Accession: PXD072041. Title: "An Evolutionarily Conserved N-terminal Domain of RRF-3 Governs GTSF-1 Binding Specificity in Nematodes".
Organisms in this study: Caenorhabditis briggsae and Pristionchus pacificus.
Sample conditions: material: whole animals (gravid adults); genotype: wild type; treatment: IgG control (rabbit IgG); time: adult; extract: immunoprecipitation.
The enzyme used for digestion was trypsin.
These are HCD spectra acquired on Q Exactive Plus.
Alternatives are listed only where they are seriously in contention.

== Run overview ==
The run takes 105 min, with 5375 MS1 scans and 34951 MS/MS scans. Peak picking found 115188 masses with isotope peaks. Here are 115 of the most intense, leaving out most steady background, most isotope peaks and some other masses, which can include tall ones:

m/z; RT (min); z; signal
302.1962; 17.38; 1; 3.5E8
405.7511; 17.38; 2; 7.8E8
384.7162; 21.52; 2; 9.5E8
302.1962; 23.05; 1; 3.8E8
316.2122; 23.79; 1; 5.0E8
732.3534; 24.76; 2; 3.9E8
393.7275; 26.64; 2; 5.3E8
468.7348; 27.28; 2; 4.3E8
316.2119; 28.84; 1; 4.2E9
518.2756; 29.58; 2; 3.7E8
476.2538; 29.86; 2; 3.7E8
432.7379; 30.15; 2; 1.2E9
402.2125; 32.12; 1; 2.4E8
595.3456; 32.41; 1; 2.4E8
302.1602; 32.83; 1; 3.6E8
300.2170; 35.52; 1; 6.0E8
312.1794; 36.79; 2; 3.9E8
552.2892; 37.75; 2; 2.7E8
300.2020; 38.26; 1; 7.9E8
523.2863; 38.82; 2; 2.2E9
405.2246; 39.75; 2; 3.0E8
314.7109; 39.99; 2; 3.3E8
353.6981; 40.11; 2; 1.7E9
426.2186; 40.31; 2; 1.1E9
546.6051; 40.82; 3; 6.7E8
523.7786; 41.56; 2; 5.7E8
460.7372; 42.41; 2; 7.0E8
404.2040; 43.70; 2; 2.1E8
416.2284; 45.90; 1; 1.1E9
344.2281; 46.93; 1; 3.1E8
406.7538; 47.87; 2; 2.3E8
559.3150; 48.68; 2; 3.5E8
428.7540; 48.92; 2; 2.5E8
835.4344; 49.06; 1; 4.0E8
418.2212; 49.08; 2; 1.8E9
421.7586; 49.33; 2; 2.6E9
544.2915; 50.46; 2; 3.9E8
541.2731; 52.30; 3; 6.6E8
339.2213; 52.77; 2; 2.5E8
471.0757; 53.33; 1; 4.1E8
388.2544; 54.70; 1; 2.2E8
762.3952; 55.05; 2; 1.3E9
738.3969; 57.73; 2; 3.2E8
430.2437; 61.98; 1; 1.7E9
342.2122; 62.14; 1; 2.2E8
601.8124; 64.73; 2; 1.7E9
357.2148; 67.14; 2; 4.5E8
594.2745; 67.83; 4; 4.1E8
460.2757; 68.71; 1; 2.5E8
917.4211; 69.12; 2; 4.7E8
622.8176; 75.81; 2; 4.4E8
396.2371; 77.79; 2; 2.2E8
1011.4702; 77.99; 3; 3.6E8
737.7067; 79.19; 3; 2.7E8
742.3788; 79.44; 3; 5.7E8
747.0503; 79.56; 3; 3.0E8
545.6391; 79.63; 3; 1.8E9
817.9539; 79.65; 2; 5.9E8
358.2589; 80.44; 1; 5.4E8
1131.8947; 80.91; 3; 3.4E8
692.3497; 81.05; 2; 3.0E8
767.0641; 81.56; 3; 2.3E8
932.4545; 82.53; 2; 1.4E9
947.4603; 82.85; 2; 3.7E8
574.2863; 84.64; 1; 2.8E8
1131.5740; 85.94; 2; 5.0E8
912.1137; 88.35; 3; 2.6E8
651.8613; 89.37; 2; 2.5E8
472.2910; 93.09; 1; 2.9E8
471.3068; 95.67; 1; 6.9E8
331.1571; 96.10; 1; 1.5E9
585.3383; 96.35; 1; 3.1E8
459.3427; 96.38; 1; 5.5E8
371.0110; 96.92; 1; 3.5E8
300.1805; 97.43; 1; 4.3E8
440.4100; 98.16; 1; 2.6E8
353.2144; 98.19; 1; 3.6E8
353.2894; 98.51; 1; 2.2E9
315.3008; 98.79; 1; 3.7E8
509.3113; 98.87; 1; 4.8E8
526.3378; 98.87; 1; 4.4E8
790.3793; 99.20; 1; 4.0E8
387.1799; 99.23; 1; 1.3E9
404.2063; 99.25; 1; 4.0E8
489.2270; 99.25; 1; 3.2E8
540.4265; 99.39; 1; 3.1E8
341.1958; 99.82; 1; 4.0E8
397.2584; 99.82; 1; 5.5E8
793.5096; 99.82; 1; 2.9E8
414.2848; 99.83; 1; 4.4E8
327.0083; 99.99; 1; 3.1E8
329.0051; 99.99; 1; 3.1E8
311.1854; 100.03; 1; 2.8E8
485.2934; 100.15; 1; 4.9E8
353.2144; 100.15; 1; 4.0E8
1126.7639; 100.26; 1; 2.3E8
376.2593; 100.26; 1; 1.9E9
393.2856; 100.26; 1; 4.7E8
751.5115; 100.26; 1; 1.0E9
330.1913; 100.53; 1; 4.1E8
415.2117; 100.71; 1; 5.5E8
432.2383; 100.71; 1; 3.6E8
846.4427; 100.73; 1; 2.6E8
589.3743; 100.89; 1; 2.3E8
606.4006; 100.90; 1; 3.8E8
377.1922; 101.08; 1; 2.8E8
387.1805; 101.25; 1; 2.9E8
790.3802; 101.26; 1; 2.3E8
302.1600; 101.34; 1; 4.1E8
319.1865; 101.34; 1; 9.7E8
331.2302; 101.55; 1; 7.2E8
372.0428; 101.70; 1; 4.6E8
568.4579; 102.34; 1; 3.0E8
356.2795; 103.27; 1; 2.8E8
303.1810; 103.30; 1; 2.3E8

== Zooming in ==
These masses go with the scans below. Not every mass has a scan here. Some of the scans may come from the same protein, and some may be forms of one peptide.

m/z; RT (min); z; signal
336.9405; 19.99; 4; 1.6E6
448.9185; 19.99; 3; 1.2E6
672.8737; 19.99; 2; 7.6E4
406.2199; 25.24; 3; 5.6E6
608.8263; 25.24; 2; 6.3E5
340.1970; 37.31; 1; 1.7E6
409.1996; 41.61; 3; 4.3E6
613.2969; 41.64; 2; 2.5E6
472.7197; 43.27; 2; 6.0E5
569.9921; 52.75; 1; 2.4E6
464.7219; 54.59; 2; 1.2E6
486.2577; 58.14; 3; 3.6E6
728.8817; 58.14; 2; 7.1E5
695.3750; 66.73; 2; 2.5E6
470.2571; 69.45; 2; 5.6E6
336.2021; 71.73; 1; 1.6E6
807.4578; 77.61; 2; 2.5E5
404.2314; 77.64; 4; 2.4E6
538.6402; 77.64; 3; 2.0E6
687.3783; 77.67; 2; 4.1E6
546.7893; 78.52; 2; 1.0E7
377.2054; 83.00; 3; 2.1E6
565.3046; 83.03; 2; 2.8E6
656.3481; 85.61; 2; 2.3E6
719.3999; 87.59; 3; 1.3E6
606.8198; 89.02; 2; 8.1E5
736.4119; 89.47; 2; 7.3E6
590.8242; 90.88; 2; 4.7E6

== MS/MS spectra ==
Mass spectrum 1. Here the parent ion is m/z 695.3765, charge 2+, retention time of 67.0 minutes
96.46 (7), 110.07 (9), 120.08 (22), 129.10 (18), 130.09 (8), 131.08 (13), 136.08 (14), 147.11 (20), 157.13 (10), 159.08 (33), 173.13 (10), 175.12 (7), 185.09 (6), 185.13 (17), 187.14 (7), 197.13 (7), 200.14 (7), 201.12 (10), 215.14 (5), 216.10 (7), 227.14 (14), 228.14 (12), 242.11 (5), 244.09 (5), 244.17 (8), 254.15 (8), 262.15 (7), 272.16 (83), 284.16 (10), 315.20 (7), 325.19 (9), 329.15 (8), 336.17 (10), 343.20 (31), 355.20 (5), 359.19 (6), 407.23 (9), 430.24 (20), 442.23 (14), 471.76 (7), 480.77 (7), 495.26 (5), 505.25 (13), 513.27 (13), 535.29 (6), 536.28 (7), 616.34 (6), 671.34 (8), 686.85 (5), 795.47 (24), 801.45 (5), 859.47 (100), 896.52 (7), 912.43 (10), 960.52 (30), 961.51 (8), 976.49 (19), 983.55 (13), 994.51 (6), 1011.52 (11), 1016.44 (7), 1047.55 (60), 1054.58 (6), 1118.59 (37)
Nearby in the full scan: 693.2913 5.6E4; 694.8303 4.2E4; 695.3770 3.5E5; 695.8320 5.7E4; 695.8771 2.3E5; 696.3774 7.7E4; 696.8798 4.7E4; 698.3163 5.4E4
Best hit: SALASTPNLQM[Oxidation]LK (confidence 0.99)
Source protein: glucuronosyltransferase (WBGene00092700, A0A2A6CVU3, Pristionchus pacificus)
Identified fragments:
859.47: y7
272.16: b3
1047.55: y9
1118.59: y10
159.08: b2
343.20: b4
960.52: y8
795.47: y7-CH4SO
147.11: y1
129.10: y1-H2O
185.13: int(AL)
513.27: b6-H2O
983.55: y9-CH4SO
131.08: a2
228.14: int(NL)
157.13: int(AL-CO)
407.23: y3
325.19: b4-H2O
244.17: a3
130.09: y1-NH3
254.15: b3-H2O
896.52: y8-CH4SO
200.14: int(NL-CO)
480.77: y8²⁺
315.20: a4
471.76: y8-H2O²⁺
535.29: y4
616.34: y11²⁺
686.85: precursor-NH3²⁺

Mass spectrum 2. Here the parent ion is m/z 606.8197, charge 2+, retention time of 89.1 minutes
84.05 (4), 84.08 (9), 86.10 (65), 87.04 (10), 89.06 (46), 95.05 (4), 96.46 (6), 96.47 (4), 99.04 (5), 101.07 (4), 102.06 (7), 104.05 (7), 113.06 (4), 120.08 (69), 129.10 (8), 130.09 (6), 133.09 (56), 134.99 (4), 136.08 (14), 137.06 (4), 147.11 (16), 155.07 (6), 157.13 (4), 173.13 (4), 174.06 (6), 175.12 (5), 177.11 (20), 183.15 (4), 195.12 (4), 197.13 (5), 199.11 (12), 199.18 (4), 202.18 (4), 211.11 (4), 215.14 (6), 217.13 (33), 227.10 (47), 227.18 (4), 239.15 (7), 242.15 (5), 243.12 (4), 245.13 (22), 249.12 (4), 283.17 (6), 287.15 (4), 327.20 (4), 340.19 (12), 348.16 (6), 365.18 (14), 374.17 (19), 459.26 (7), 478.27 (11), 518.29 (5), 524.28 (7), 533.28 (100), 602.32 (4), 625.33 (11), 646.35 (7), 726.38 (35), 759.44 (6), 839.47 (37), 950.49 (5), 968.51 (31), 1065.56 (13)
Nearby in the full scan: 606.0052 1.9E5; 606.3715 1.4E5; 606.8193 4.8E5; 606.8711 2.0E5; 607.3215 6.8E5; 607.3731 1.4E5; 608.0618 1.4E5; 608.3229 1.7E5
Best hit: FPEITFLW[Dioxidation]K (confidence 0.90)
Source protein: glucuronosyltransferase (WBGene00092700, A0A2A6CVU3, Pristionchus pacificus)
Identified fragments:
533.28: y8²⁺
120.08: immonium F
86.10: immonium L/I
227.10: int(PE)
839.47: y6
726.38: y5
217.13: a2
968.51: y7
245.13: b2
374.17: b3
147.11: y1
365.18: y2
1065.56: y8
340.19: int(PEI)
199.11: int(PE-CO)
625.33: y4
478.27: y3
84.08: immonium K-NH3
129.10: y1-H2O
524.28: y8-H2O²⁺
102.06: immonium E
215.14: int(IT)
130.09: y1-NH3
348.16: y2-NH3
950.49: y7-H2O
197.13: int(IT-H2O)
84.05: immonium E-H2O
249.12: int(TF)

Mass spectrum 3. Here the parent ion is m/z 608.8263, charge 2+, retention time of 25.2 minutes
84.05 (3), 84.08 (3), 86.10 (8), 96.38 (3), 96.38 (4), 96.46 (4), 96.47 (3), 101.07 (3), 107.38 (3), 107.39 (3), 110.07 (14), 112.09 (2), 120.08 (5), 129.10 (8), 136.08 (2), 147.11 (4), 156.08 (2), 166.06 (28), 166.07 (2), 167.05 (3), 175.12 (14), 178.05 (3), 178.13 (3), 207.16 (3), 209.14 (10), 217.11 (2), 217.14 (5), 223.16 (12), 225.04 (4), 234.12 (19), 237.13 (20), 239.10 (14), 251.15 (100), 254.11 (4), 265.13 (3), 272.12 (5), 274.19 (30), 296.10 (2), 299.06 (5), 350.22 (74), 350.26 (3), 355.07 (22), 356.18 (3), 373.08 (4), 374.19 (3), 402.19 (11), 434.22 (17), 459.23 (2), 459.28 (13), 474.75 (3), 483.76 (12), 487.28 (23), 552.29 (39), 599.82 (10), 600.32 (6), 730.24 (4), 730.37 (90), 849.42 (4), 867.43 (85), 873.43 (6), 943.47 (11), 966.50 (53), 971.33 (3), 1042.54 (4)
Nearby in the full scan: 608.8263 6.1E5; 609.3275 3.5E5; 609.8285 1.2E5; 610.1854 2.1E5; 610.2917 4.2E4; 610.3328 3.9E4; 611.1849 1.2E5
Best hit: IHVHPTEEVR (confidence 0.99)
Source protein: glucuronosyltransferase (WBGene00092700, A0A2A6CVU3, Pristionchus pacificus)
Identified fragments:
251.15: b2
730.37: y6
867.43: y7
350.22: b3
966.50: y8
552.29: y9²⁺
274.19: y2
487.28: b4
237.13: int(HV)
434.22: y7²⁺
175.12: y1
110.07: immonium H
459.28: a4
483.76: y8²⁺
223.16: a2
943.47: b8
209.14: int(HV-CO)
599.82: precursor-H2O²⁺
86.10: immonium L/I
600.32: precursor-NH3²⁺
849.42: y7-H2O
1042.54: b9
374.19: int(HVH)
474.75: y8-H2O²⁺
84.05: immonium E-H2O
112.09: immonium R-NH3

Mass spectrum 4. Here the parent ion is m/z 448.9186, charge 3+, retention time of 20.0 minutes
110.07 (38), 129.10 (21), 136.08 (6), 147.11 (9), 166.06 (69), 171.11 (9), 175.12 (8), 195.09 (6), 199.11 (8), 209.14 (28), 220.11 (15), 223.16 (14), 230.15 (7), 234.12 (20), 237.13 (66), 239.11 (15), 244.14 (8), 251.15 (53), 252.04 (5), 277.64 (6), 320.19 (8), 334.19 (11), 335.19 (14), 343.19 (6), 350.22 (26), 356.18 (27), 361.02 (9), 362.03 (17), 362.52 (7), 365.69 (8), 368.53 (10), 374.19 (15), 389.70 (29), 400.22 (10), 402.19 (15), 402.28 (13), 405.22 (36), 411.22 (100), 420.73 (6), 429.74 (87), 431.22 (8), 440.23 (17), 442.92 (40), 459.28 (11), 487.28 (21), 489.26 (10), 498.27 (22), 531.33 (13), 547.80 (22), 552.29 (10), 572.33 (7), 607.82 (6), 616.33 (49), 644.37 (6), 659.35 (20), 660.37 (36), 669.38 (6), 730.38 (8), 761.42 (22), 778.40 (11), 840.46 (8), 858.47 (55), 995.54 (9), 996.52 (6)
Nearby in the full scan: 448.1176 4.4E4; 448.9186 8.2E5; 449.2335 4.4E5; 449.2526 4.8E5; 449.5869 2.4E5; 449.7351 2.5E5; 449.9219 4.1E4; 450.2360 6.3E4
Relative to scan 3, this peptide measures about 128.10 Da heavier. Shared peaks include scan 3's b2, b3 and b4. Shifted by that mass, divided by the ion's charge: scan 3's y2 to 402.28 (y3 here), y6 to 858.47 (y7 here), y7 to 995.54 (y8 here), y7²⁺ to 498.27 (y8²⁺ here), y8²⁺ to 547.80 (y9²⁺ here).
Best hit: IHVHPTEEVRK (confidence 0.99)
Source protein: glucuronosyltransferase (WBGene00092700, A0A2A6CVU3, Pristionchus pacificus)
Identified fragments:
411.22: y10³⁺
429.74: y7²⁺
237.13: int(HV)
858.47: y7
251.15: b2
616.33: y10²⁺
442.92: precursor-H2O³⁺
110.07: immonium H
660.37: y5
209.14: int(HV-CO)
350.22: b3
498.27: y8²⁺
761.42: y6
547.80: y9²⁺
487.28: b4
129.10: y1-H2O
374.19: int(HVH)
223.16: a2
402.28: y3
531.33: y4
334.19: b6-H2O²⁺
459.28: a4
489.26: y8-H2O²⁺
995.54: y8
171.11: int(PT-CO)
147.11: y1
244.14: b4²⁺
840.46: y7-H2O
199.11: int(PT)
420.73: y7-H2O²⁺
343.19: b6²⁺
607.82: y10-NH3²⁺

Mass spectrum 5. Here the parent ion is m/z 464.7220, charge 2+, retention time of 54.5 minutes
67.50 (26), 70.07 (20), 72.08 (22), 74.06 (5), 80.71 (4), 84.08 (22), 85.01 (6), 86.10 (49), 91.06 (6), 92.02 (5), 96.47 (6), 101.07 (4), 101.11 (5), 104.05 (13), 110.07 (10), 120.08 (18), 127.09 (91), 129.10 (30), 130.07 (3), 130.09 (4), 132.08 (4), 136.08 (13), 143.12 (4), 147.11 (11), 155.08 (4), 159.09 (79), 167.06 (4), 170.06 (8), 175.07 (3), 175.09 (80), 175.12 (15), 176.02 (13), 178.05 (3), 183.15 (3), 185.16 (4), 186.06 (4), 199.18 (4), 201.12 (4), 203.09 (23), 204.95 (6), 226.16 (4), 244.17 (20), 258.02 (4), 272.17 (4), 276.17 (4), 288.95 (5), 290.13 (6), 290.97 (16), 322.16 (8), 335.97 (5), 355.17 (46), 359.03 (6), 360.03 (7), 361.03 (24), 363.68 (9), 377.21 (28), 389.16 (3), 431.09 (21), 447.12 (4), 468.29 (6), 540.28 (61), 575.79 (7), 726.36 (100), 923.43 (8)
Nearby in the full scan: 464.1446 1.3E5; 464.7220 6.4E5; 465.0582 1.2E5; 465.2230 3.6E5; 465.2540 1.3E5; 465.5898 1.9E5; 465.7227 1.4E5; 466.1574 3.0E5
Best hit: AMWYTTR (confidence 0.98)
Source protein: glucuronosyltransferase (WBGene00092700, A0A2A6CVU3, Pristionchus pacificus)
Identified fragments:
726.36: y5
175.09: a2
159.09: immonium W
540.28: y4
355.17: y5-NH3²⁺
377.21: y3
203.09: b2
175.12: y1
104.05: immonium M
136.08: immonium Y
363.68: y5²⁺
74.06: immonium T
276.17: y2
389.16: b3

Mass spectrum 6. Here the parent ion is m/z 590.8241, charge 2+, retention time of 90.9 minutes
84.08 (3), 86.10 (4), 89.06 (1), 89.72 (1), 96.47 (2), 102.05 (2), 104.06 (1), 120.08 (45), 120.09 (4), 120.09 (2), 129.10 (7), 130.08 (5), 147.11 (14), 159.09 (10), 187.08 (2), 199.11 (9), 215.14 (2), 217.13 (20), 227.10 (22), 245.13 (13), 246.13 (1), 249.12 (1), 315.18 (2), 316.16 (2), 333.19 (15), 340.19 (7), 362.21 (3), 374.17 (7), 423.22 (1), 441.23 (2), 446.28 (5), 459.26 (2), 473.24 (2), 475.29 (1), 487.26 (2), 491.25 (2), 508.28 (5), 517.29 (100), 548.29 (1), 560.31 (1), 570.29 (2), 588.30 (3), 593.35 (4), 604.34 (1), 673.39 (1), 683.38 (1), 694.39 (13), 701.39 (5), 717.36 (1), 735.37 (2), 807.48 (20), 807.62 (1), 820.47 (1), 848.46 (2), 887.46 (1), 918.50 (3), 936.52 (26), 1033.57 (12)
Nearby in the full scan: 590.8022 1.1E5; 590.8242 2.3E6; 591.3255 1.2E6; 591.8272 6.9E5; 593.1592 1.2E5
Best hit: FPEITFLWK (confidence 0.50); FPEITFIWK (confidence 0.50)
I/L variants: identical fragment masses.
Source protein: glucuronosyltransferase (WBGene00092700, A0A2A6CVU3, Pristionchus pacificus)
Identified fragments for the leading candidate:
517.29: y8²⁺
120.08: immonium F
936.52: y7
227.10: int(PE)
217.13: a2
807.48: y6
333.19: y2
147.11: y1
245.13: b2
694.39: y5
1033.57: y8
159.09: immonium W
199.11: int(PE-CO)
340.19: int(PEI)
374.17: b3
129.10: y1-H2O
446.28: y3
508.28: y8-H2O²⁺
701.39: int(PEITFL)
130.08: y1-NH3
593.35: y4
86.10: immonium L/I
84.08: immonium K-NH3
918.50: y7-H2O
362.21: int(ITF)
588.30: b5
459.26: a4
487.26: b4
316.16: y2-NH3
491.25: int(EITF)
215.14: int(IT)
735.37: b6
570.29: b5-H2O
848.46: b7
102.05: immonium E
441.23: int(PEIT)
548.29: int(TFLW)
249.12: int(TF)
560.31: a5
475.29: int(ITFL)
820.47: a7
717.36: b6-H2O

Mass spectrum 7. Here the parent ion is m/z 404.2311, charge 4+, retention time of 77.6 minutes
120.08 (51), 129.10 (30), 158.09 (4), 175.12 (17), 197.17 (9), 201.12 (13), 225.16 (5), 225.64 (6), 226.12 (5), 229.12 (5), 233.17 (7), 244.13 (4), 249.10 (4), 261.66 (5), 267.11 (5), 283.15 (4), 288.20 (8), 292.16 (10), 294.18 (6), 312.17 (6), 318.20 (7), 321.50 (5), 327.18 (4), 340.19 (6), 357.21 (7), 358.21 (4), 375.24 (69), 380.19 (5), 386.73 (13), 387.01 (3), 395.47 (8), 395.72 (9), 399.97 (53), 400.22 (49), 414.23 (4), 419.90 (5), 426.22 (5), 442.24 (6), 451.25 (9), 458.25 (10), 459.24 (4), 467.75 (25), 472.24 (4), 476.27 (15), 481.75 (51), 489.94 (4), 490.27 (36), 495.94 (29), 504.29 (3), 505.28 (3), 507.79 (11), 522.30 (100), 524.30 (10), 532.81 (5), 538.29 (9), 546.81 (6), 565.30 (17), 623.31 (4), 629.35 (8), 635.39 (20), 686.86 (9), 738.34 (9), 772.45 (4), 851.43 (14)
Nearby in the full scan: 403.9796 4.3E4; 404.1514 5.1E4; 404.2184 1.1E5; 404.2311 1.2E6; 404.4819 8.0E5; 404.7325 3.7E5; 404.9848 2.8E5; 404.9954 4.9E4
Best hit: KLDKDLEHIFSLR (confidence 0.99)
Source protein: glucuronosyltransferase (WBGene00092700, A0A2A6CVU3, Pristionchus pacificus)
Identified fragments:
522.30: y4
375.24: y3
399.97: precursor-NH3⁴⁺
120.08: immonium F
481.75: b8-NH3²⁺
400.22: precursor-NH3⁴⁺ iso1
490.27: b8²⁺
495.94: y12³⁺
635.39: y5
565.30: y9²⁺
175.12: y1
386.73: y6²⁺
201.12: int(SL)
507.79: y8²⁺
458.25: y11³⁺
292.16: b5-NH3²⁺
686.86: y11²⁺
538.29: b9-NH3²⁺
451.25: y7²⁺
288.20: y2
629.35: y10²⁺
318.20: y5²⁺
357.21: b3
340.19: b3-NH3
442.24: y7-H2O²⁺
546.81: b9²⁺
419.90: y10³⁺
225.16: b2-NH3
267.11: int(EH)
229.12: int(LD)
380.19: int(LEH)
261.66: y4²⁺
244.13: int(DK)
772.45: y6
472.24: int(LDKD)
327.18: b8³⁺
249.10: int(EH-H2O)
158.09: y1-NH3
358.21: y3-NH3
505.28: y4-NH3
504.29: y4-H2O

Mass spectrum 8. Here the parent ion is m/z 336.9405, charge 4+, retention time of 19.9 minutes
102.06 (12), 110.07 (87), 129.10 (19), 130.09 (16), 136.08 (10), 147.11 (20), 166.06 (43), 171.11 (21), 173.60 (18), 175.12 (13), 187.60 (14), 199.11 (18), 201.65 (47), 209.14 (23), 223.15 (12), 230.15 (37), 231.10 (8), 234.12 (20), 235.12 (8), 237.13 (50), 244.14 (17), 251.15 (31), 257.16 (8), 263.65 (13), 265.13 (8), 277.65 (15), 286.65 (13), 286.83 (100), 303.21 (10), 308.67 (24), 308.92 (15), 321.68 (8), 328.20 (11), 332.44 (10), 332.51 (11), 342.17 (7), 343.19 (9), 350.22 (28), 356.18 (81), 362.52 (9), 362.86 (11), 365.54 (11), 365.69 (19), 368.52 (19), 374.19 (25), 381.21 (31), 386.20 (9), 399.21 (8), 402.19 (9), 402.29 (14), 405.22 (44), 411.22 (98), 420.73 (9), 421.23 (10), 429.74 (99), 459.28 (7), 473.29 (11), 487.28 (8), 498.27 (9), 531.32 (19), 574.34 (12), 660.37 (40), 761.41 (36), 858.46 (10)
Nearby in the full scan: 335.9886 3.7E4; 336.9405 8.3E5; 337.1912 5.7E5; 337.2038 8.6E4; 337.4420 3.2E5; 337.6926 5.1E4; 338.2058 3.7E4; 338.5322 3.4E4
Same neutral mass as scan 4, at another charge and at about the same time. Recurring here: that scan's y3, y4, y5, y6, y7, y7²⁺, y8²⁺ and y10³⁺.
Best hit: IHVHPTEEVRK (confidence 0.99)
Source protein: glucuronosyltransferase (WBGene00092700, A0A2A6CVU3, Pristionchus pacificus)
Identified fragments:
286.83: y7³⁺
429.74: y7²⁺
411.22: y10³⁺
110.07: immonium H
237.13: int(HV)
201.65: y3²⁺
660.37: y5
761.41: y6
251.15: b2
381.21: y6²⁺
350.22: b3
374.19: int(HVH)
308.67: y10⁴⁺
209.14: int(HV-CO)
171.11: int(PT-CO)
147.11: y1
531.32: y4
129.10: y1-H2O
199.11: int(PT)
244.14: b4²⁺
130.09: y1-NH3
308.92: y10⁴⁺ iso1
402.29: y3
223.15: a2
102.06: immonium E
332.51: y8³⁺
365.54: y9³⁺
858.46: y7
303.21: y2
332.44: precursor-H2O⁴⁺
343.19: b6²⁺
420.73: y7-H2O²⁺
498.27: y8²⁺
487.28: b4
235.12: int(HP)
231.10: int(TE)
321.68: y5-H2O²⁺
257.16: y4-H2O²⁺
459.28: a4

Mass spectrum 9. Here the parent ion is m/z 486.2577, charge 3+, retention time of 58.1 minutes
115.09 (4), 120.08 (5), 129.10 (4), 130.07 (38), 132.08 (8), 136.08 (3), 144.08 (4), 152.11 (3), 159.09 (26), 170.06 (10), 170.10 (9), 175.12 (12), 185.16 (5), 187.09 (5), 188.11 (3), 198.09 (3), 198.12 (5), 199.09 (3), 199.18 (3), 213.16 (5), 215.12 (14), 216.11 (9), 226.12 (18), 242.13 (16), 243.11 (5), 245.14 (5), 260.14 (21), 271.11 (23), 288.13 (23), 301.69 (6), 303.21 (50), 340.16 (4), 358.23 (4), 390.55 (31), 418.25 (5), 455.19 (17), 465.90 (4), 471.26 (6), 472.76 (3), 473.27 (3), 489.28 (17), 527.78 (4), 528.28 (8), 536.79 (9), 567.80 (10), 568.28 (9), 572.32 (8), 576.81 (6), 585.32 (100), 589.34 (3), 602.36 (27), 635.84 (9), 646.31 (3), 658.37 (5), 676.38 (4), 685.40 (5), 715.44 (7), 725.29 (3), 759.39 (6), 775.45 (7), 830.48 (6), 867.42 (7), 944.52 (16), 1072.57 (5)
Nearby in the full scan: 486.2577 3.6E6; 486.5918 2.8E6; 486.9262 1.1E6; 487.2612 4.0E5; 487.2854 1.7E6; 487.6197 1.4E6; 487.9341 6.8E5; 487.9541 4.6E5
Best hit: WTPQNDILADKR (confidence 0.99)
Source protein: glucuronosyltransferase (WBGene00092700, A0A2A6CVU3, Pristionchus pacificus)
Identified fragments:
585.32: y10²⁺
303.21: y2
390.55: y10³⁺
602.36: y5
159.09: immonium W
288.13: b2
260.14: a2
226.12: int(PQ)
489.28: y4
455.19: int(PQND)
944.52: y8
175.12: y1
536.79: y9²⁺
635.84: y11²⁺
568.28: int(PQNDI)
528.28: y9-NH3²⁺
715.44: y6
471.26: y4-H2O
576.81: y10-NH3²⁺
301.69: y5²⁺
830.48: y7
198.12: int(PQ-CO)
243.11: int(QN)
245.14: y4²⁺
1072.57: y9
358.23: y6²⁺
340.16: int(PQN)
527.78: y9-H2O²⁺
725.29: b6-NH3
472.76: y8²⁺
152.11: y2²⁺

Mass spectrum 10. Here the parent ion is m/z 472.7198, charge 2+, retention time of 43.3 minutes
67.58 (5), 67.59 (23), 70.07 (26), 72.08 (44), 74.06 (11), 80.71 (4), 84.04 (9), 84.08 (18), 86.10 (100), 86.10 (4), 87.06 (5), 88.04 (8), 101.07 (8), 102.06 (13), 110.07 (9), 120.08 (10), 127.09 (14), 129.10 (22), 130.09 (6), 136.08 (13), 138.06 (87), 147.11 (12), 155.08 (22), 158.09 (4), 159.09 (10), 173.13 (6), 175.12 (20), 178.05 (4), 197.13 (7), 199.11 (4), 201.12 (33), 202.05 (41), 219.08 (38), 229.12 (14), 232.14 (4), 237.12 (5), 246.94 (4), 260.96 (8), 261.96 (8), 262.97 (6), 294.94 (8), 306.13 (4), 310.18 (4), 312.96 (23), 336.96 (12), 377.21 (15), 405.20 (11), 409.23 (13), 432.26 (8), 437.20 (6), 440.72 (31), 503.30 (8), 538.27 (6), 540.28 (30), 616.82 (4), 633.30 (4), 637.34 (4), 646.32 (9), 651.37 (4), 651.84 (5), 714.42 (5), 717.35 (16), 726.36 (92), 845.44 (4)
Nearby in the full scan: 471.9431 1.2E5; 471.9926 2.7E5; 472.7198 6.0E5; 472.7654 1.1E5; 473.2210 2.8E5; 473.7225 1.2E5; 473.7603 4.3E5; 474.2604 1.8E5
Relative to scan 5, this peptide measures about 16.00 Da heavier. Recurring here: that scan's y1, y3, y4 and y5. Moved by the same mass: that scan's b2 to 219.08.
Best hit: AM[Oxidation]WYTTR (confidence 0.99)
Source protein: glucuronosyltransferase (WBGene00092700, A0A2A6CVU3, Pristionchus pacificus)
Identified fragments:
726.36: y5
219.08: b2
440.72: precursor-CH4SO²⁺
540.28: y4
155.08: b2-CH4SO
175.12: y1
377.21: y3
136.08: immonium Y
74.06: immonium T
405.20: y6-CH4SO²⁺
159.09: immonium W
437.20: y6²⁺
158.09: y1-NH3

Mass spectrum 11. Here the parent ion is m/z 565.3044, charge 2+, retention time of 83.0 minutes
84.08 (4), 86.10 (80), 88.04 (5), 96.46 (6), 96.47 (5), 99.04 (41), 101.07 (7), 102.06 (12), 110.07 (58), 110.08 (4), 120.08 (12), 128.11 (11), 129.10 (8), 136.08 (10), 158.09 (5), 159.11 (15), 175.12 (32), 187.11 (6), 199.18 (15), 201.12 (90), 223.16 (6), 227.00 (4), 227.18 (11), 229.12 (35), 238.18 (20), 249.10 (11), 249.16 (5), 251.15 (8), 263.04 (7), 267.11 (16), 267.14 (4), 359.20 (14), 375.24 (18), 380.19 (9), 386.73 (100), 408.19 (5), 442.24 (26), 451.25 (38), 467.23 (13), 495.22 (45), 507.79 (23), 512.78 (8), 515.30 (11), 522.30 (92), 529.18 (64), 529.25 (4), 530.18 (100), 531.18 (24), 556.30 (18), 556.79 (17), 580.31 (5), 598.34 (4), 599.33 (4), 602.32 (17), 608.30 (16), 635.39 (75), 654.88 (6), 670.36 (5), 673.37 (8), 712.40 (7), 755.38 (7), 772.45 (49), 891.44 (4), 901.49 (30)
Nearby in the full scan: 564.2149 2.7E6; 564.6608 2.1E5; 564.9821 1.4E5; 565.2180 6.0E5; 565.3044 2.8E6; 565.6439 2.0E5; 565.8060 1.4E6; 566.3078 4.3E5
Against scan 7, the neutral mass is about 484.30 Da lighter. Recurring here: that scan's y1, y3, y4, y5, y6, y6²⁺, y7²⁺ and y8²⁺.
Best hit: DLEHIFSLR (confidence 0.99)
Source protein: glucuronosyltransferase (WBGene00092700, A0A2A6CVU3, Pristionchus pacificus)
Identified fragments:
386.73: y6²⁺
522.30: y4
201.12: a2
86.10: immonium L/I
635.39: y5
110.07: immonium H
772.45: y6
495.22: b4
451.25: y7²⁺
229.12: b2
175.12: y1
901.49: y7
442.24: y7-H2O²⁺
507.79: y8²⁺
556.30: precursor-H2O²⁺
375.24: y3
556.79: precursor-NH3²⁺
608.30: b5
267.11: int(EH)
467.23: a4
102.06: immonium E
120.08: immonium F
249.10: int(EH-H2O)
380.19: int(LEH)
251.15: int(HI)
755.38: b6
223.16: int(HI-CO)
158.09: y1-NH3
88.04: a1

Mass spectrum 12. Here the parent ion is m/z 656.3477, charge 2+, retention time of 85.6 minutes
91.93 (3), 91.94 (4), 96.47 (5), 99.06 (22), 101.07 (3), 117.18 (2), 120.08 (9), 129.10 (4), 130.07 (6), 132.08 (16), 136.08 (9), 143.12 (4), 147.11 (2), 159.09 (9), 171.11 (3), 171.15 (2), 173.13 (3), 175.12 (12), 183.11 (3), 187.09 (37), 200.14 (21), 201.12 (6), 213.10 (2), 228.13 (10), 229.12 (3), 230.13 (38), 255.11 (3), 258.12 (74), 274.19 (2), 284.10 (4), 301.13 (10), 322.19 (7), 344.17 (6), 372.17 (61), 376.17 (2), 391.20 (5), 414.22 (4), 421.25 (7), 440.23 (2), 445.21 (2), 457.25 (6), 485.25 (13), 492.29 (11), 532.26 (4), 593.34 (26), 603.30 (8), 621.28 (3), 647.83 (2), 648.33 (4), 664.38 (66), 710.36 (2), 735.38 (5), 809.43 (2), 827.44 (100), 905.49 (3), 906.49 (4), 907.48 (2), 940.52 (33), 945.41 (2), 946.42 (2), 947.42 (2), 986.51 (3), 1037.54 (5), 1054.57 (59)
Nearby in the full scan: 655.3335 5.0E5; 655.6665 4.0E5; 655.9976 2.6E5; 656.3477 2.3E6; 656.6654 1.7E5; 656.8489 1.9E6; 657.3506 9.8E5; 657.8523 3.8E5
Best hit: AWNLYATAVFR (confidence 0.99)
Source protein: glucuronosyltransferase (WBGene00092700, A0A2A6CVU3, Pristionchus pacificus)
Identified fragments:
827.44: y7
258.12: b2
664.38: y6
372.17: b3
1054.57: y9
230.13: a2
940.52: y8
593.34: y5
200.14: int(NL-CO)
485.25: b4
175.12: y1
492.29: y4
228.13: int(NL)
301.13: int(WN)
120.08: immonium F
159.09: immonium W
136.08: immonium Y
421.25: y3
322.19: y2
457.25: a4
344.17: a3
1037.54: y9-NH3
391.20: int(NLY)
143.12: int(AV-CO)
171.11: int(AV)
809.43: y7-H2O
647.83: precursor-NH3²⁺

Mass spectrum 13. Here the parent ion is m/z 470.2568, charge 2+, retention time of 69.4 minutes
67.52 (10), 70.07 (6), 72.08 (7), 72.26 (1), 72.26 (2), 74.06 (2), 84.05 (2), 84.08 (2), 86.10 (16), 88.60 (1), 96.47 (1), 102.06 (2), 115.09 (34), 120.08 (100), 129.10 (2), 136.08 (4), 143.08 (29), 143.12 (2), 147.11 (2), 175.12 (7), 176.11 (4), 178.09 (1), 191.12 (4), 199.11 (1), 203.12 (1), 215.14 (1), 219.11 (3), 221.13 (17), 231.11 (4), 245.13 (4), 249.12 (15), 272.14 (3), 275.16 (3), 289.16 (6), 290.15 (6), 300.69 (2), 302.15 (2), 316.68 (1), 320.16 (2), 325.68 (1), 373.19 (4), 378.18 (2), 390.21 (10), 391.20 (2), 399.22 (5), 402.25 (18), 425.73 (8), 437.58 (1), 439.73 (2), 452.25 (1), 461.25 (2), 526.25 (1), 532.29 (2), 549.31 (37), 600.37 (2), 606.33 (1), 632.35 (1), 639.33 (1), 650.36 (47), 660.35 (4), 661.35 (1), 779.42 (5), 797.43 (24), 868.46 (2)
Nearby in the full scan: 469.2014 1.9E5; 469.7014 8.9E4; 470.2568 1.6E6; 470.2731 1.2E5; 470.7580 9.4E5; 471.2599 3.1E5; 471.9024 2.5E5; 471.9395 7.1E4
Best hit: AAFTFINR (confidence 0.99)
Source protein: glucuronosyltransferase (WBGene00092700, A0A2A6CVU3, Pristionchus pacificus)
Identified fragments:
120.08: immonium F
650.36: y5
549.31: y4
115.09: a2
143.08: b2
797.43: y6
402.25: y3
221.13: int(FT-CO)
86.10: immonium L/I
249.12: int(FT)
390.21: y6-H2O²⁺
425.73: y7-H2O²⁺
175.12: y1
289.16: y2
290.15: b3
779.42: y6-H2O
399.22: y6²⁺
191.12: int(AF-CO)
373.19: b4-H2O
231.11: int(FT-H2O)
219.11: int(AF)
275.16: y4²⁺
320.16: int(AFT)
461.25: precursor-H2O²⁺
391.20: b4
74.06: immonium T
868.46: y7
302.15: int(AFT-H2O)
532.29: y4-NH3
632.35: y5-H2O
316.68: y5-H2O²⁺
325.68: y5²⁺

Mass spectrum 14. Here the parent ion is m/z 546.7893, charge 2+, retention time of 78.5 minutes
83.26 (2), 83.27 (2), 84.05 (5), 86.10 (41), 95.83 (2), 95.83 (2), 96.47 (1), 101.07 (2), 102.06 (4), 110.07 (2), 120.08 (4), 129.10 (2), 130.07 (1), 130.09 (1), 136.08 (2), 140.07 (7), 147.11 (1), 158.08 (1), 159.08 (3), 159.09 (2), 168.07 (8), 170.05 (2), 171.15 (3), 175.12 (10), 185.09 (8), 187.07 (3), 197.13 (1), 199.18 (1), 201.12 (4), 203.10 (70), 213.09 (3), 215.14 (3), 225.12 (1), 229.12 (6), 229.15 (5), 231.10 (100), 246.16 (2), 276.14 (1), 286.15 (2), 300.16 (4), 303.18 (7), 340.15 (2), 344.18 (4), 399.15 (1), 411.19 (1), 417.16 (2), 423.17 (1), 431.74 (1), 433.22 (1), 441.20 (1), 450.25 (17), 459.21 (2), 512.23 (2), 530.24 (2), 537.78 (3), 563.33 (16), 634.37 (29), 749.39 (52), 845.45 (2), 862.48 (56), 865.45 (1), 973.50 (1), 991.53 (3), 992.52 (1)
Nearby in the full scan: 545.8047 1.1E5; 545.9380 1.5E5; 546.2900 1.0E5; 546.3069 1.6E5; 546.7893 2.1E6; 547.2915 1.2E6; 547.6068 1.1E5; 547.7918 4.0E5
Best hit: TEIDALFQR (confidence 0.99)
Source protein: glucuronosyltransferase (WBGene00092700, A0A2A6CVU3, Pristionchus pacificus)
Identified fragments:
231.10: b2
203.10: a2
862.48: y7
749.39: y6
86.10: immonium L/I
634.37: y5
450.25: y3
563.33: y4
175.12: y1
303.18: y2
229.12: int(ID)
84.05: immonium E-H2O
120.08: immonium F
344.18: b3
300.16: int(IDA)
102.06: immonium E
201.12: int(ID-CO)
213.09: b2-H2O
187.07: int(DA)
159.08: int(DA-CO)
991.53: y8
537.78: precursor-H2O²⁺
459.21: b4
101.07: immonium Q
286.15: y2-NH3
512.23: b5-H2O
530.24: b5
845.45: y7-NH3
433.22: y3-NH3
431.74: y7²⁺
276.14: int(FQ)
441.20: b4-H2O

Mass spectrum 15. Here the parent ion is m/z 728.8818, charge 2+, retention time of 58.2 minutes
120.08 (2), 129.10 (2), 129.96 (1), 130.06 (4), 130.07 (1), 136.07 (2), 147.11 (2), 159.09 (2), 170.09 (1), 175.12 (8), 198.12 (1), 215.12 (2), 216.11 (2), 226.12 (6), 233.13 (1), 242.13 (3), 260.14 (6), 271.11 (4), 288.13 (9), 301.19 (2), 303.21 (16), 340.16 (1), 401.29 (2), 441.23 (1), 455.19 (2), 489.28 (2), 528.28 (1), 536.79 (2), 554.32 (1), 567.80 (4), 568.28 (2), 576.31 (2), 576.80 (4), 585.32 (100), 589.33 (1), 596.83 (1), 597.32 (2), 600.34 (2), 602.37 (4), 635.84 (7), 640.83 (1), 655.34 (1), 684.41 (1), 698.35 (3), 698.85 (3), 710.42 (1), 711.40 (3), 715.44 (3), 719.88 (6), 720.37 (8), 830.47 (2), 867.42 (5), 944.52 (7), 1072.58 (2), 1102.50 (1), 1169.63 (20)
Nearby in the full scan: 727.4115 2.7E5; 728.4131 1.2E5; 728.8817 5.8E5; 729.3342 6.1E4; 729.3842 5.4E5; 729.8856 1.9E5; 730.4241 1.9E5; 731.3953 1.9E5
The same neutral mass as scan 9, at another charge and at about the same time. The peaks in common include scan 9's y5, y6, y7, y8, y9, y9²⁺, y10²⁺ and y11²⁺.
Best hit: WTPQNDILADKR (confidence 0.99)
Source protein: glucuronosyltransferase (WBGene00092700, A0A2A6CVU3, Pristionchus pacificus)
Identified fragments:
585.32: y10²⁺
1169.63: y10
303.21: y2
288.13: b2
175.12: y1
720.37: precursor-NH3²⁺
635.84: y11²⁺
944.52: y8
226.12: int(PQ)
719.88: precursor-H2O²⁺
260.14: a2
602.37: y5
576.80: y10-NH3²⁺
715.44: y6
536.79: y9²⁺
455.19: int(PQND)
830.47: y7
489.28: y4
159.09: immonium W
1072.58: y9
576.31: y10-H2O²⁺
340.16: int(PQN)
528.28: y9-NH3²⁺
198.12: int(PQ-CO)

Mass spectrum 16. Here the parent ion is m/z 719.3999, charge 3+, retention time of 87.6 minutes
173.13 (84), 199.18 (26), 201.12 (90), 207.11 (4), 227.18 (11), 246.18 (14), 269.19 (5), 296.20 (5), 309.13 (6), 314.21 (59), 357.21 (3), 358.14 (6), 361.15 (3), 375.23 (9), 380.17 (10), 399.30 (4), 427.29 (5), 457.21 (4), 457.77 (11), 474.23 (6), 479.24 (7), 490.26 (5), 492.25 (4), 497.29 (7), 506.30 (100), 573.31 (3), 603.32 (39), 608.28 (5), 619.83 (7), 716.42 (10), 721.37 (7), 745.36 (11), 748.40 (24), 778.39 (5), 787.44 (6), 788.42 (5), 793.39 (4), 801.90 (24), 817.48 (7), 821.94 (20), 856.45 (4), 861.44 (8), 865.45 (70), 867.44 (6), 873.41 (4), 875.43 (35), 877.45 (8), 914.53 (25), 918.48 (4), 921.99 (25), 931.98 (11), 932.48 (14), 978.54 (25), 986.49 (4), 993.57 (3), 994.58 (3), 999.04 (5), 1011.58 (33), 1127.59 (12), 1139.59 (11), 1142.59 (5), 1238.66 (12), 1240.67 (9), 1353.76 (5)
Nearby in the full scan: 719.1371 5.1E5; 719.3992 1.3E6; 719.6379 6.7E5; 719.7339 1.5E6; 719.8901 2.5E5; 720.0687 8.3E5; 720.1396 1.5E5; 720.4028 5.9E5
Best hit: TVLISFGSIVQSHALPMEVK (confidence 0.99)
Source protein: glucuronosyltransferase (WBGene00092700, A0A2A6CVU3, Pristionchus pacificus)
Identified fragments:
201.12: b2
173.13: a2
865.45: y16²⁺
314.21: b3
603.32: y5
199.18: int(LI-CO)
921.99: y17²⁺
978.54: y18²⁺
748.40: y14²⁺
821.94: y15²⁺
246.18: y2
1238.66: y11
227.18: int(LI)
1139.59: y10
619.83: y11²⁺
358.14: int(PME)
787.44: y7
427.29: b4
296.20: b3-H2O
856.45: y16-H2O²⁺
399.30: a4
457.21: int(PMEV)
357.21: y3-H2O

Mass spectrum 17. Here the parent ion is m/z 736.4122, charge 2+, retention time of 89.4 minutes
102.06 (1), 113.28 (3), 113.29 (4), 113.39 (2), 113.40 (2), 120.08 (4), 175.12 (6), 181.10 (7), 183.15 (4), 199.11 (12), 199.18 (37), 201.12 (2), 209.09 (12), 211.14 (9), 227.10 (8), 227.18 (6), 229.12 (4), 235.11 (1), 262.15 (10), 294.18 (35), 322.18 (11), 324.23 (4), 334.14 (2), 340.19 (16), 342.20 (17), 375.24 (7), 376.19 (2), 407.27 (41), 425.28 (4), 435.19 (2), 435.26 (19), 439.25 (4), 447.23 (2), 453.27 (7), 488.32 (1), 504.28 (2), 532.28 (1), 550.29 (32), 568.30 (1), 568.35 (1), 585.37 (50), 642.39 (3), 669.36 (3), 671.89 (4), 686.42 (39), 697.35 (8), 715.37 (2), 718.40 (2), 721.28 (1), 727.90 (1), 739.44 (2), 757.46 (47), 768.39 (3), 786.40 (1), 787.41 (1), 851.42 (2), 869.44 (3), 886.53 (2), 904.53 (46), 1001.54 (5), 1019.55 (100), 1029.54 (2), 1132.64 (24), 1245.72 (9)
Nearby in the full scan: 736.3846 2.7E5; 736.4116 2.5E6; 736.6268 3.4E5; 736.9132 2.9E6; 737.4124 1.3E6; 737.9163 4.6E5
Best hit: EPLIDFATPILSR (confidence 0.90); EPLIDFATPLLSR (confidence 0.10)
I/L variants: identical fragment masses.
Source protein: glucuronosyltransferase (WBGene00092700, A0A2A6CVU3, Pristionchus pacificus)
Identified fragments for the leading candidate:
1019.55: y9
585.37: y5
757.46: y7
904.53: y8
686.42: y6
199.18: int(LI-CO)
550.29: b5-H2O
1132.64: y10
435.26: b4-H2O
342.20: int(LID)
340.19: b3
209.09: b2-H2O
199.11: a2
322.18: b3-H2O
262.15: y2
211.14: int(PL)
1245.72: y11
697.35: b6-H2O
227.10: b2
375.24: y3
453.27: b4
175.12: y1
227.18: int(LI)
1001.54: y9-H2O
671.89: y12²⁺
183.15: int(PL-CO)
324.23: int(PLI)
425.28: a4
229.12: int(ID)
120.08: immonium F
439.25: int(PLID)
768.39: b7-H2O
869.44: b8-H2O
201.12: int(LS)
715.37: b6
739.44: y7-H2O
447.23: int(IDFA)
334.14: int(DFA)
376.19: int(IDF)
488.32: y4
787.41: b7 iso1
786.40: b7
568.30: b5
727.90: precursor-NH3²⁺
102.06: a1

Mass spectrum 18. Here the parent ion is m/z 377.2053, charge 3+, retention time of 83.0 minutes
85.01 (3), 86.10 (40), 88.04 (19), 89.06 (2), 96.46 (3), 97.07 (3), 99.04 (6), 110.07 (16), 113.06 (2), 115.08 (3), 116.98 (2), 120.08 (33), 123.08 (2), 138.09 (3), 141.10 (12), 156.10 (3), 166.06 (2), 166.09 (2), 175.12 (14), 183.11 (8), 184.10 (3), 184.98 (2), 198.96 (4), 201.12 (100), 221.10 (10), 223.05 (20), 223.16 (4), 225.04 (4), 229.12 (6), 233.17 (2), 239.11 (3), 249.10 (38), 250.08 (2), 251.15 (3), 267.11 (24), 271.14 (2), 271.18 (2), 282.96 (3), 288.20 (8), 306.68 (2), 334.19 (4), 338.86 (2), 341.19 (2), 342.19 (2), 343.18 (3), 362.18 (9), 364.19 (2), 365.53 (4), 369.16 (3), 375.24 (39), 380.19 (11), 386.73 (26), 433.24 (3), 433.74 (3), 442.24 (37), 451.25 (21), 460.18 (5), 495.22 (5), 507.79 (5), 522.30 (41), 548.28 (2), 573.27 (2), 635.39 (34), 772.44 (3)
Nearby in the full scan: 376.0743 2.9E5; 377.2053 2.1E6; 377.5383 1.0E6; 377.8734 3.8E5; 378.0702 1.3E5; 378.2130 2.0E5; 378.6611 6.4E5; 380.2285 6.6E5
Same neutral mass as scan 11, in a different charge state and at about the same time. The peaks in common include that scan's y1, y3, y4, y5, y6, y6²⁺, y7²⁺ and y8²⁺.
Best hit: DLEHIFSLR (confidence 0.99)
Source protein: glucuronosyltransferase (WBGene00092700, A0A2A6CVU3, Pristionchus pacificus)
Identified fragments:
201.12: a2
522.30: y4
86.10: immonium L/I
375.24: y3
249.10: int(EH-H2O)
442.24: y7-H2O²⁺
635.39: y5
120.08: immonium F
386.73: y6²⁺
267.11: int(EH)
451.25: y7²⁺
88.04: a1
110.07: immonium H
175.12: y1
380.19: int(LEH)
362.18: int(LEH-H2O)
288.20: y2
229.12: b2
495.22: b4
507.79: y8²⁺
223.16: int(HI-CO)
251.15: int(HI)
772.44: y6
239.11: int(EH-CO)
338.86: y8³⁺
271.18: y2-NH3

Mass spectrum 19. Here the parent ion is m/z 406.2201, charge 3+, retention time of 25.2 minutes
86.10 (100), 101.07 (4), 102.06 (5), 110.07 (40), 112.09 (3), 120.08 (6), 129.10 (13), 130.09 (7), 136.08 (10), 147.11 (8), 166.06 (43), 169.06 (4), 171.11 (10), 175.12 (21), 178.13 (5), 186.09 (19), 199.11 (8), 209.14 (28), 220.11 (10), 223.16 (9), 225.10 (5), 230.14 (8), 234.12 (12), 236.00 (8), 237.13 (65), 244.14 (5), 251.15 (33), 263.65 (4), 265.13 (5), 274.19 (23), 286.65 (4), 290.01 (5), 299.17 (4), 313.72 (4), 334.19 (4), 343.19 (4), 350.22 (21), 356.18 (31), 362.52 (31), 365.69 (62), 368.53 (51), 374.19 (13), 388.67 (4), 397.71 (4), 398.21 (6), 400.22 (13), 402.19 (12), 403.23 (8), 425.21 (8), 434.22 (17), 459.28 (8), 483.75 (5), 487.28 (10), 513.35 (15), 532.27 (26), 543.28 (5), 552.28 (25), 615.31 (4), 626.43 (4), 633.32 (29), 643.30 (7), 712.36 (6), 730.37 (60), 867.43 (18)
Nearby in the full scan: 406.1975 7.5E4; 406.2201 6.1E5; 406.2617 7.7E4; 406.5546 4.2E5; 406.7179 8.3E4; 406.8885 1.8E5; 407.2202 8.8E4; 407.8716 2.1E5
Same neutral mass as scan 3, in a different charge state and at about the same time. The peaks in common include that scan's b4, y1, y2, y6, y7, y7²⁺, y8²⁺ and y9²⁺.
Best hit: IHVHPTEEVR (confidence 0.99)
Source protein: glucuronosyltransferase (WBGene00092700, A0A2A6CVU3, Pristionchus pacificus)
Identified fragments:
86.10: immonium L/I
237.13: int(HV)
365.69: y6²⁺
730.37: y6
368.53: y9³⁺
110.07: immonium H
251.15: b2
633.32: y5
209.14: int(HV-CO)
532.27: y4
552.28: y9²⁺
274.19: y2
175.12: y1
350.22: b3
867.43: y7
434.22: y7²⁺
374.19: int(HVH)
400.22: precursor-H2O³⁺
171.11: int(PT-CO)
487.28: b4
223.16: a2
403.23: y3
425.21: y7-H2O²⁺
459.28: a4
199.11: int(PT)
712.36: y6-H2O
483.75: y8²⁺
102.06: immonium E
244.14: b4²⁺
543.28: y9-H2O²⁺
343.19: b6²⁺
334.19: b6-H2O²⁺
615.31: y5-H2O
112.09: immonium R-NH3

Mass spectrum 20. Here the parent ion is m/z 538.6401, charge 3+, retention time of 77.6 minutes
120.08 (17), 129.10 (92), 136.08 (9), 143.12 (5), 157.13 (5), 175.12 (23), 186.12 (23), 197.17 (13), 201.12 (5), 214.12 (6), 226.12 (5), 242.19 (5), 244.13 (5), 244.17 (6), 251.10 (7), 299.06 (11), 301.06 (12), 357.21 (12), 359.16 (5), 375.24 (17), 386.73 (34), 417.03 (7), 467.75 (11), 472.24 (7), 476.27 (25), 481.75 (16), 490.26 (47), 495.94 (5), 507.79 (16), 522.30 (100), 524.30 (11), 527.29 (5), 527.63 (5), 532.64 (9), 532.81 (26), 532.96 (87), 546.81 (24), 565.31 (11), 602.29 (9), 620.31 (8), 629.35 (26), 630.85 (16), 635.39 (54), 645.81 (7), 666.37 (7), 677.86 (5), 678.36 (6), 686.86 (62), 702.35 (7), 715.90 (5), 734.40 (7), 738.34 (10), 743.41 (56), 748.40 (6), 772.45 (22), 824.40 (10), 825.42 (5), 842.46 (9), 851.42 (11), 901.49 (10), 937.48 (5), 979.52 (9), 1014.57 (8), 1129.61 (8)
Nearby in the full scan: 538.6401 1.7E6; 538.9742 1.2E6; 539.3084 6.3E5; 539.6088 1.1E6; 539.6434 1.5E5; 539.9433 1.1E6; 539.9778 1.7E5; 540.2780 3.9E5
Same neutral mass as scan 7, at another charge and at about the same time. The peaks in common include that scan's y5, y6, y6²⁺, y8²⁺, y9²⁺, y10²⁺, y11²⁺ and y12³⁺.
Best hit: KLDKDLEHIFSLR (confidence 0.99)
Source protein: glucuronosyltransferase (WBGene00092700, A0A2A6CVU3, Pristionchus pacificus)
Identified fragments:
522.30: y4
532.96: precursor-NH3³⁺
686.86: y11²⁺
743.41: y12²⁺
635.39: y5
490.26: b8²⁺
386.73: y6²⁺
629.35: y10²⁺
546.81: b9²⁺
175.12: y1
772.45: y6
375.24: y3
120.08: immonium F
507.79: y8²⁺
481.75: b8-NH3²⁺
357.21: b3
565.31: y9²⁺
901.49: y7
842.46: b7
979.52: b8
532.64: precursor-H2O³⁺
1129.61: y9
1014.57: y8
734.40: y12-H2O²⁺
472.24: int(LDKD)
678.36: y11-NH3²⁺
677.86: y11-H2O²⁺
495.94: y12³⁺
242.19: b2
359.16: int(DKD)
201.12: int(SL)
244.13: int(DK)

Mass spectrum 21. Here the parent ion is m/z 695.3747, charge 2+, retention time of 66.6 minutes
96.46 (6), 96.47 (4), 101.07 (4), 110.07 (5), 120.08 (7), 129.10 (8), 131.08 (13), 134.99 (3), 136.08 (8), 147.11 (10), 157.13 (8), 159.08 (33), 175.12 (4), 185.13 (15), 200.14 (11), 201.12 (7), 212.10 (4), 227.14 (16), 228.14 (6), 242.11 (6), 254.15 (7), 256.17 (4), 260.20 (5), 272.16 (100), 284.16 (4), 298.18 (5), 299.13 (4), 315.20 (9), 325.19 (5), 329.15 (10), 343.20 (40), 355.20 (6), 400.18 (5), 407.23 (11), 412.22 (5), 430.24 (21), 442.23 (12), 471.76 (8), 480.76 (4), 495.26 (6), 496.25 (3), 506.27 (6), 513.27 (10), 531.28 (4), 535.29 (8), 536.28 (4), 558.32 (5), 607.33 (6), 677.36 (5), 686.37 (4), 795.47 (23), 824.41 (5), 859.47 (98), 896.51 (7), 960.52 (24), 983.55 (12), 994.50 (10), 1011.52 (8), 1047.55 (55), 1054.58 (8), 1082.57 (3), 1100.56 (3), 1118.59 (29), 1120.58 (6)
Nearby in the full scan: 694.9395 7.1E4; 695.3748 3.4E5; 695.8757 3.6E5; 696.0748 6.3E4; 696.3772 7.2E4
Same precursor as scan 1 and at about the same time. The peaks in common include scan 1's y1, y3, y4, y7, y8, y8²⁺, y9 and y10.
Best hit: SALASTPNLQM[Oxidation]LK (confidence 0.99)
Source protein: glucuronosyltransferase (WBGene00092700, A0A2A6CVU3, Pristionchus pacificus)
Identified fragments:
272.16: b3
859.47: y7
1047.55: y9
343.20: b4
159.08: b2
1118.59: y10
960.52: y8
795.47: y7-CH4SO
185.13: int(AL)
131.08: a2
983.55: y9-CH4SO
407.23: y3
200.14: int(NL-CO)
147.11: y1
513.27: b6-H2O
315.20: a4
129.10: y1-H2O
535.29: y4
471.76: y8-H2O²⁺
157.13: int(AL-CO)
1054.58: y10-CH4SO
896.51: y8-CH4SO
254.15: b3-H2O
228.14: int(NL)
607.33: y11-H2O²⁺
412.22: b5-H2O
260.20: y2
400.18: int(STPN)
325.19: b4-H2O
101.07: immonium Q
212.10: int(PN)
531.28: b6
686.37: precursor-H2O²⁺
256.17: int(ALA)
480.76: y8²⁺

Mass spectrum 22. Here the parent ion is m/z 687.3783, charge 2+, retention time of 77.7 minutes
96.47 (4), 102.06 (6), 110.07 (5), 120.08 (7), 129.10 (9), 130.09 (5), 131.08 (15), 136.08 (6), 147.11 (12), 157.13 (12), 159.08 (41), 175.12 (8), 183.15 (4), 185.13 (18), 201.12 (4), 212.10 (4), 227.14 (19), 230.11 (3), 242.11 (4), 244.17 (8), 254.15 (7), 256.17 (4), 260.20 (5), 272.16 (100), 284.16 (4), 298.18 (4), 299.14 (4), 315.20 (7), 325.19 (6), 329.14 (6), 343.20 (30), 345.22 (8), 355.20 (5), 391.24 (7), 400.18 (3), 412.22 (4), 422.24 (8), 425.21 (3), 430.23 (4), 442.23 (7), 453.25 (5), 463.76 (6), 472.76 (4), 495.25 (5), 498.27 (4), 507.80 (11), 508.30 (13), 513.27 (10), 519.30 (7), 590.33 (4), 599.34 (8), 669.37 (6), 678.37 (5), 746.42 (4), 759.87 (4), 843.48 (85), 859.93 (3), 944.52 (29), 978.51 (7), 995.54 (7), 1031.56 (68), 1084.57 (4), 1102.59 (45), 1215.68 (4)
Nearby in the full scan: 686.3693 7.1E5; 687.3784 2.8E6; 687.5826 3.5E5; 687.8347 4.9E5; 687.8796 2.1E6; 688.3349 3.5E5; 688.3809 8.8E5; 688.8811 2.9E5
Against scan 21, this peptide measures about 15.99 Da lighter. Recurring here: scan 21's b2, b3, b4, y1 and y2. Shifted by that mass, divided by the ion's charge: that scan's y3 to 391.24, y4 to 519.30, y7 to 843.48, y8 to 944.52, y8²⁺ to 472.76.
Best hit: SALASTPNLQMLK (confidence 0.99)
Source protein: glucuronosyltransferase (WBGene00092700, A0A2A6CVU3, Pristionchus pacificus)
Identified fragments:
272.16: b3
843.48: y7
1031.56: y9
1102.59: y10
159.08: b2
343.20: b4
944.52: y8
185.13: int(AL)
131.08: a2
147.11: y1
157.13: int(AL-CO)
513.27: b6-H2O
129.10: y1-H2O
422.24: y7²⁺
599.34: y11-H2O²⁺
244.17: a3
391.24: y3
254.15: b3-H2O
519.30: y4
315.20: a4
325.19: b4-H2O
463.76: y8-H2O²⁺
678.37: precursor-H2O²⁺
260.20: y2
453.25: int(PNLQ)
130.09: y1-NH3
212.10: int(PN)
472.76: y8²⁺
430.23: b5
746.42: y6
1215.68: y11
256.17: int(ALA)
412.22: b5-H2O
400.18: int(STPN)

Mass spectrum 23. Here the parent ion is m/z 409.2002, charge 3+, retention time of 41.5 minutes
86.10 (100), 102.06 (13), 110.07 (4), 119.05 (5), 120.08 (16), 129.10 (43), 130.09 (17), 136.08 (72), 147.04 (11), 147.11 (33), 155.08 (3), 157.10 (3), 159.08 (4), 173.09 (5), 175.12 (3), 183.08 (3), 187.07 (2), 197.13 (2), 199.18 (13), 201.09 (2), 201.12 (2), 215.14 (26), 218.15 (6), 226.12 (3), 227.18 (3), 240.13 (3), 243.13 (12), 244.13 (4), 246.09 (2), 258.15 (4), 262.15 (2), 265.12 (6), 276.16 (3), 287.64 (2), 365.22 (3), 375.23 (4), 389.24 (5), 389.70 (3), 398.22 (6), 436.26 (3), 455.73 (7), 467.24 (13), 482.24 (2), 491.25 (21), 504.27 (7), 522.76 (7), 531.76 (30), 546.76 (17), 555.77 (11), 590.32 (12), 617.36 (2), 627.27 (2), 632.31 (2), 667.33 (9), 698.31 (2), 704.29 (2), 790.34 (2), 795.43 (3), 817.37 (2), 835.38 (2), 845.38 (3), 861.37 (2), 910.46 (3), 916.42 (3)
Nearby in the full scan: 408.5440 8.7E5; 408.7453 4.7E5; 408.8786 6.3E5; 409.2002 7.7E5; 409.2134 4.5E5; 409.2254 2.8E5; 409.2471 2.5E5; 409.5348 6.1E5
Best hit: YERPEDAFAK (confidence 0.99)
Source protein: glucuronosyltransferase (WBGene00092700, A0A2A6CVU3, Pristionchus pacificus)
Identified fragments:
136.08: immonium Y
129.10: y1-H2O
147.11: y1
531.76: y9²⁺
130.09: y1-NH3
120.08: immonium F
102.06: immonium E
467.24: y8²⁺
522.76: y9-H2O²⁺
218.15: y2
265.12: a2
436.26: y4
365.22: y3
201.12: y2-NH3
861.37: b7
790.34: b6

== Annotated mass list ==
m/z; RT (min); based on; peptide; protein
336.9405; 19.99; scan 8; IHVHPTEEVRK; glucuronosyltransferase (A0A2A6CVU3)
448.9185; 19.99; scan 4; IHVHPTEEVRK; glucuronosyltransferase (A0A2A6CVU3)
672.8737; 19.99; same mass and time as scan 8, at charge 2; IHVHPTEEVRK; glucuronosyltransferase (A0A2A6CVU3)
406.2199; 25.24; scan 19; IHVHPTEEVR; glucuronosyltransferase (A0A2A6CVU3)
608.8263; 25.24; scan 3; IHVHPTEEVR; glucuronosyltransferase (A0A2A6CVU3)
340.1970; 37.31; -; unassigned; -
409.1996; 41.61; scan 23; YERPEDAFAK; glucuronosyltransferase (A0A2A6CVU3)
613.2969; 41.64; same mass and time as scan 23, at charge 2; YERPEDAFAK; glucuronosyltransferase (A0A2A6CVU3)
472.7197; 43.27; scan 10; AM[Oxidation]WYTTR; glucuronosyltransferase (A0A2A6CVU3)
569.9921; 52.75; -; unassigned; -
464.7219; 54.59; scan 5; AMWYTTR; glucuronosyltransferase (A0A2A6CVU3)
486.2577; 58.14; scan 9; WTPQNDILADKR; glucuronosyltransferase (A0A2A6CVU3)
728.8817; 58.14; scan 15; WTPQNDILADKR; glucuronosyltransferase (A0A2A6CVU3)
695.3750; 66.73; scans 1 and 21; SALASTPNLQM[Oxidation]LK; glucuronosyltransferase (A0A2A6CVU3)
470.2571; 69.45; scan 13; AAFTFINR; glucuronosyltransferase (A0A2A6CVU3)
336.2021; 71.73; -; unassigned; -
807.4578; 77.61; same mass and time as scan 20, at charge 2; KLDKDLEHIFSLR; glucuronosyltransferase (A0A2A6CVU3)
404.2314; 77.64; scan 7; KLDKDLEHIFSLR; glucuronosyltransferase (A0A2A6CVU3)
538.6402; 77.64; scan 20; KLDKDLEHIFSLR; glucuronosyltransferase (A0A2A6CVU3)
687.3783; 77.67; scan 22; SALASTPNLQMLK; glucuronosyltransferase (A0A2A6CVU3)
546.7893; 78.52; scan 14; TEIDALFQR; glucuronosyltransferase (A0A2A6CVU3)
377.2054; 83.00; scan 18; DLEHIFSLR; glucuronosyltransferase (A0A2A6CVU3)
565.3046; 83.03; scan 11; DLEHIFSLR; glucuronosyltransferase (A0A2A6CVU3)
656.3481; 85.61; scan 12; AWNLYATAVFR; glucuronosyltransferase (A0A2A6CVU3)
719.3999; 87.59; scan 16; TVLISFGSIVQSHALPMEVK; glucuronosyltransferase (A0A2A6CVU3)
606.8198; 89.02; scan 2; FPEITFLW[Dioxidation]K; glucuronosyltransferase (A0A2A6CVU3)
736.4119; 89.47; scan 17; EPLIDFATPILSR; glucuronosyltransferase (A0A2A6CVU3)
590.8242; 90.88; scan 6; FPEITFLWK (I or L uncertain); glucuronosyltransferase (A0A2A6CVU3)

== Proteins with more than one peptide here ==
- Scans 1, 2, 3, 4, 5, 6, 7, 8, 9, 10, 11, 12, 13, 14, 15, 16, 17, 18, 19, 20, 21, 22 and 23: 14 peptides of glucuronosyltransferase (WBGene00092700, A0A2A6CVU3, Pristionchus pacificus). These scans cover residues 353-364, 568-578, 700-726, 742-762, 776-788, 791-810 and 820-851 of its 1025 residues.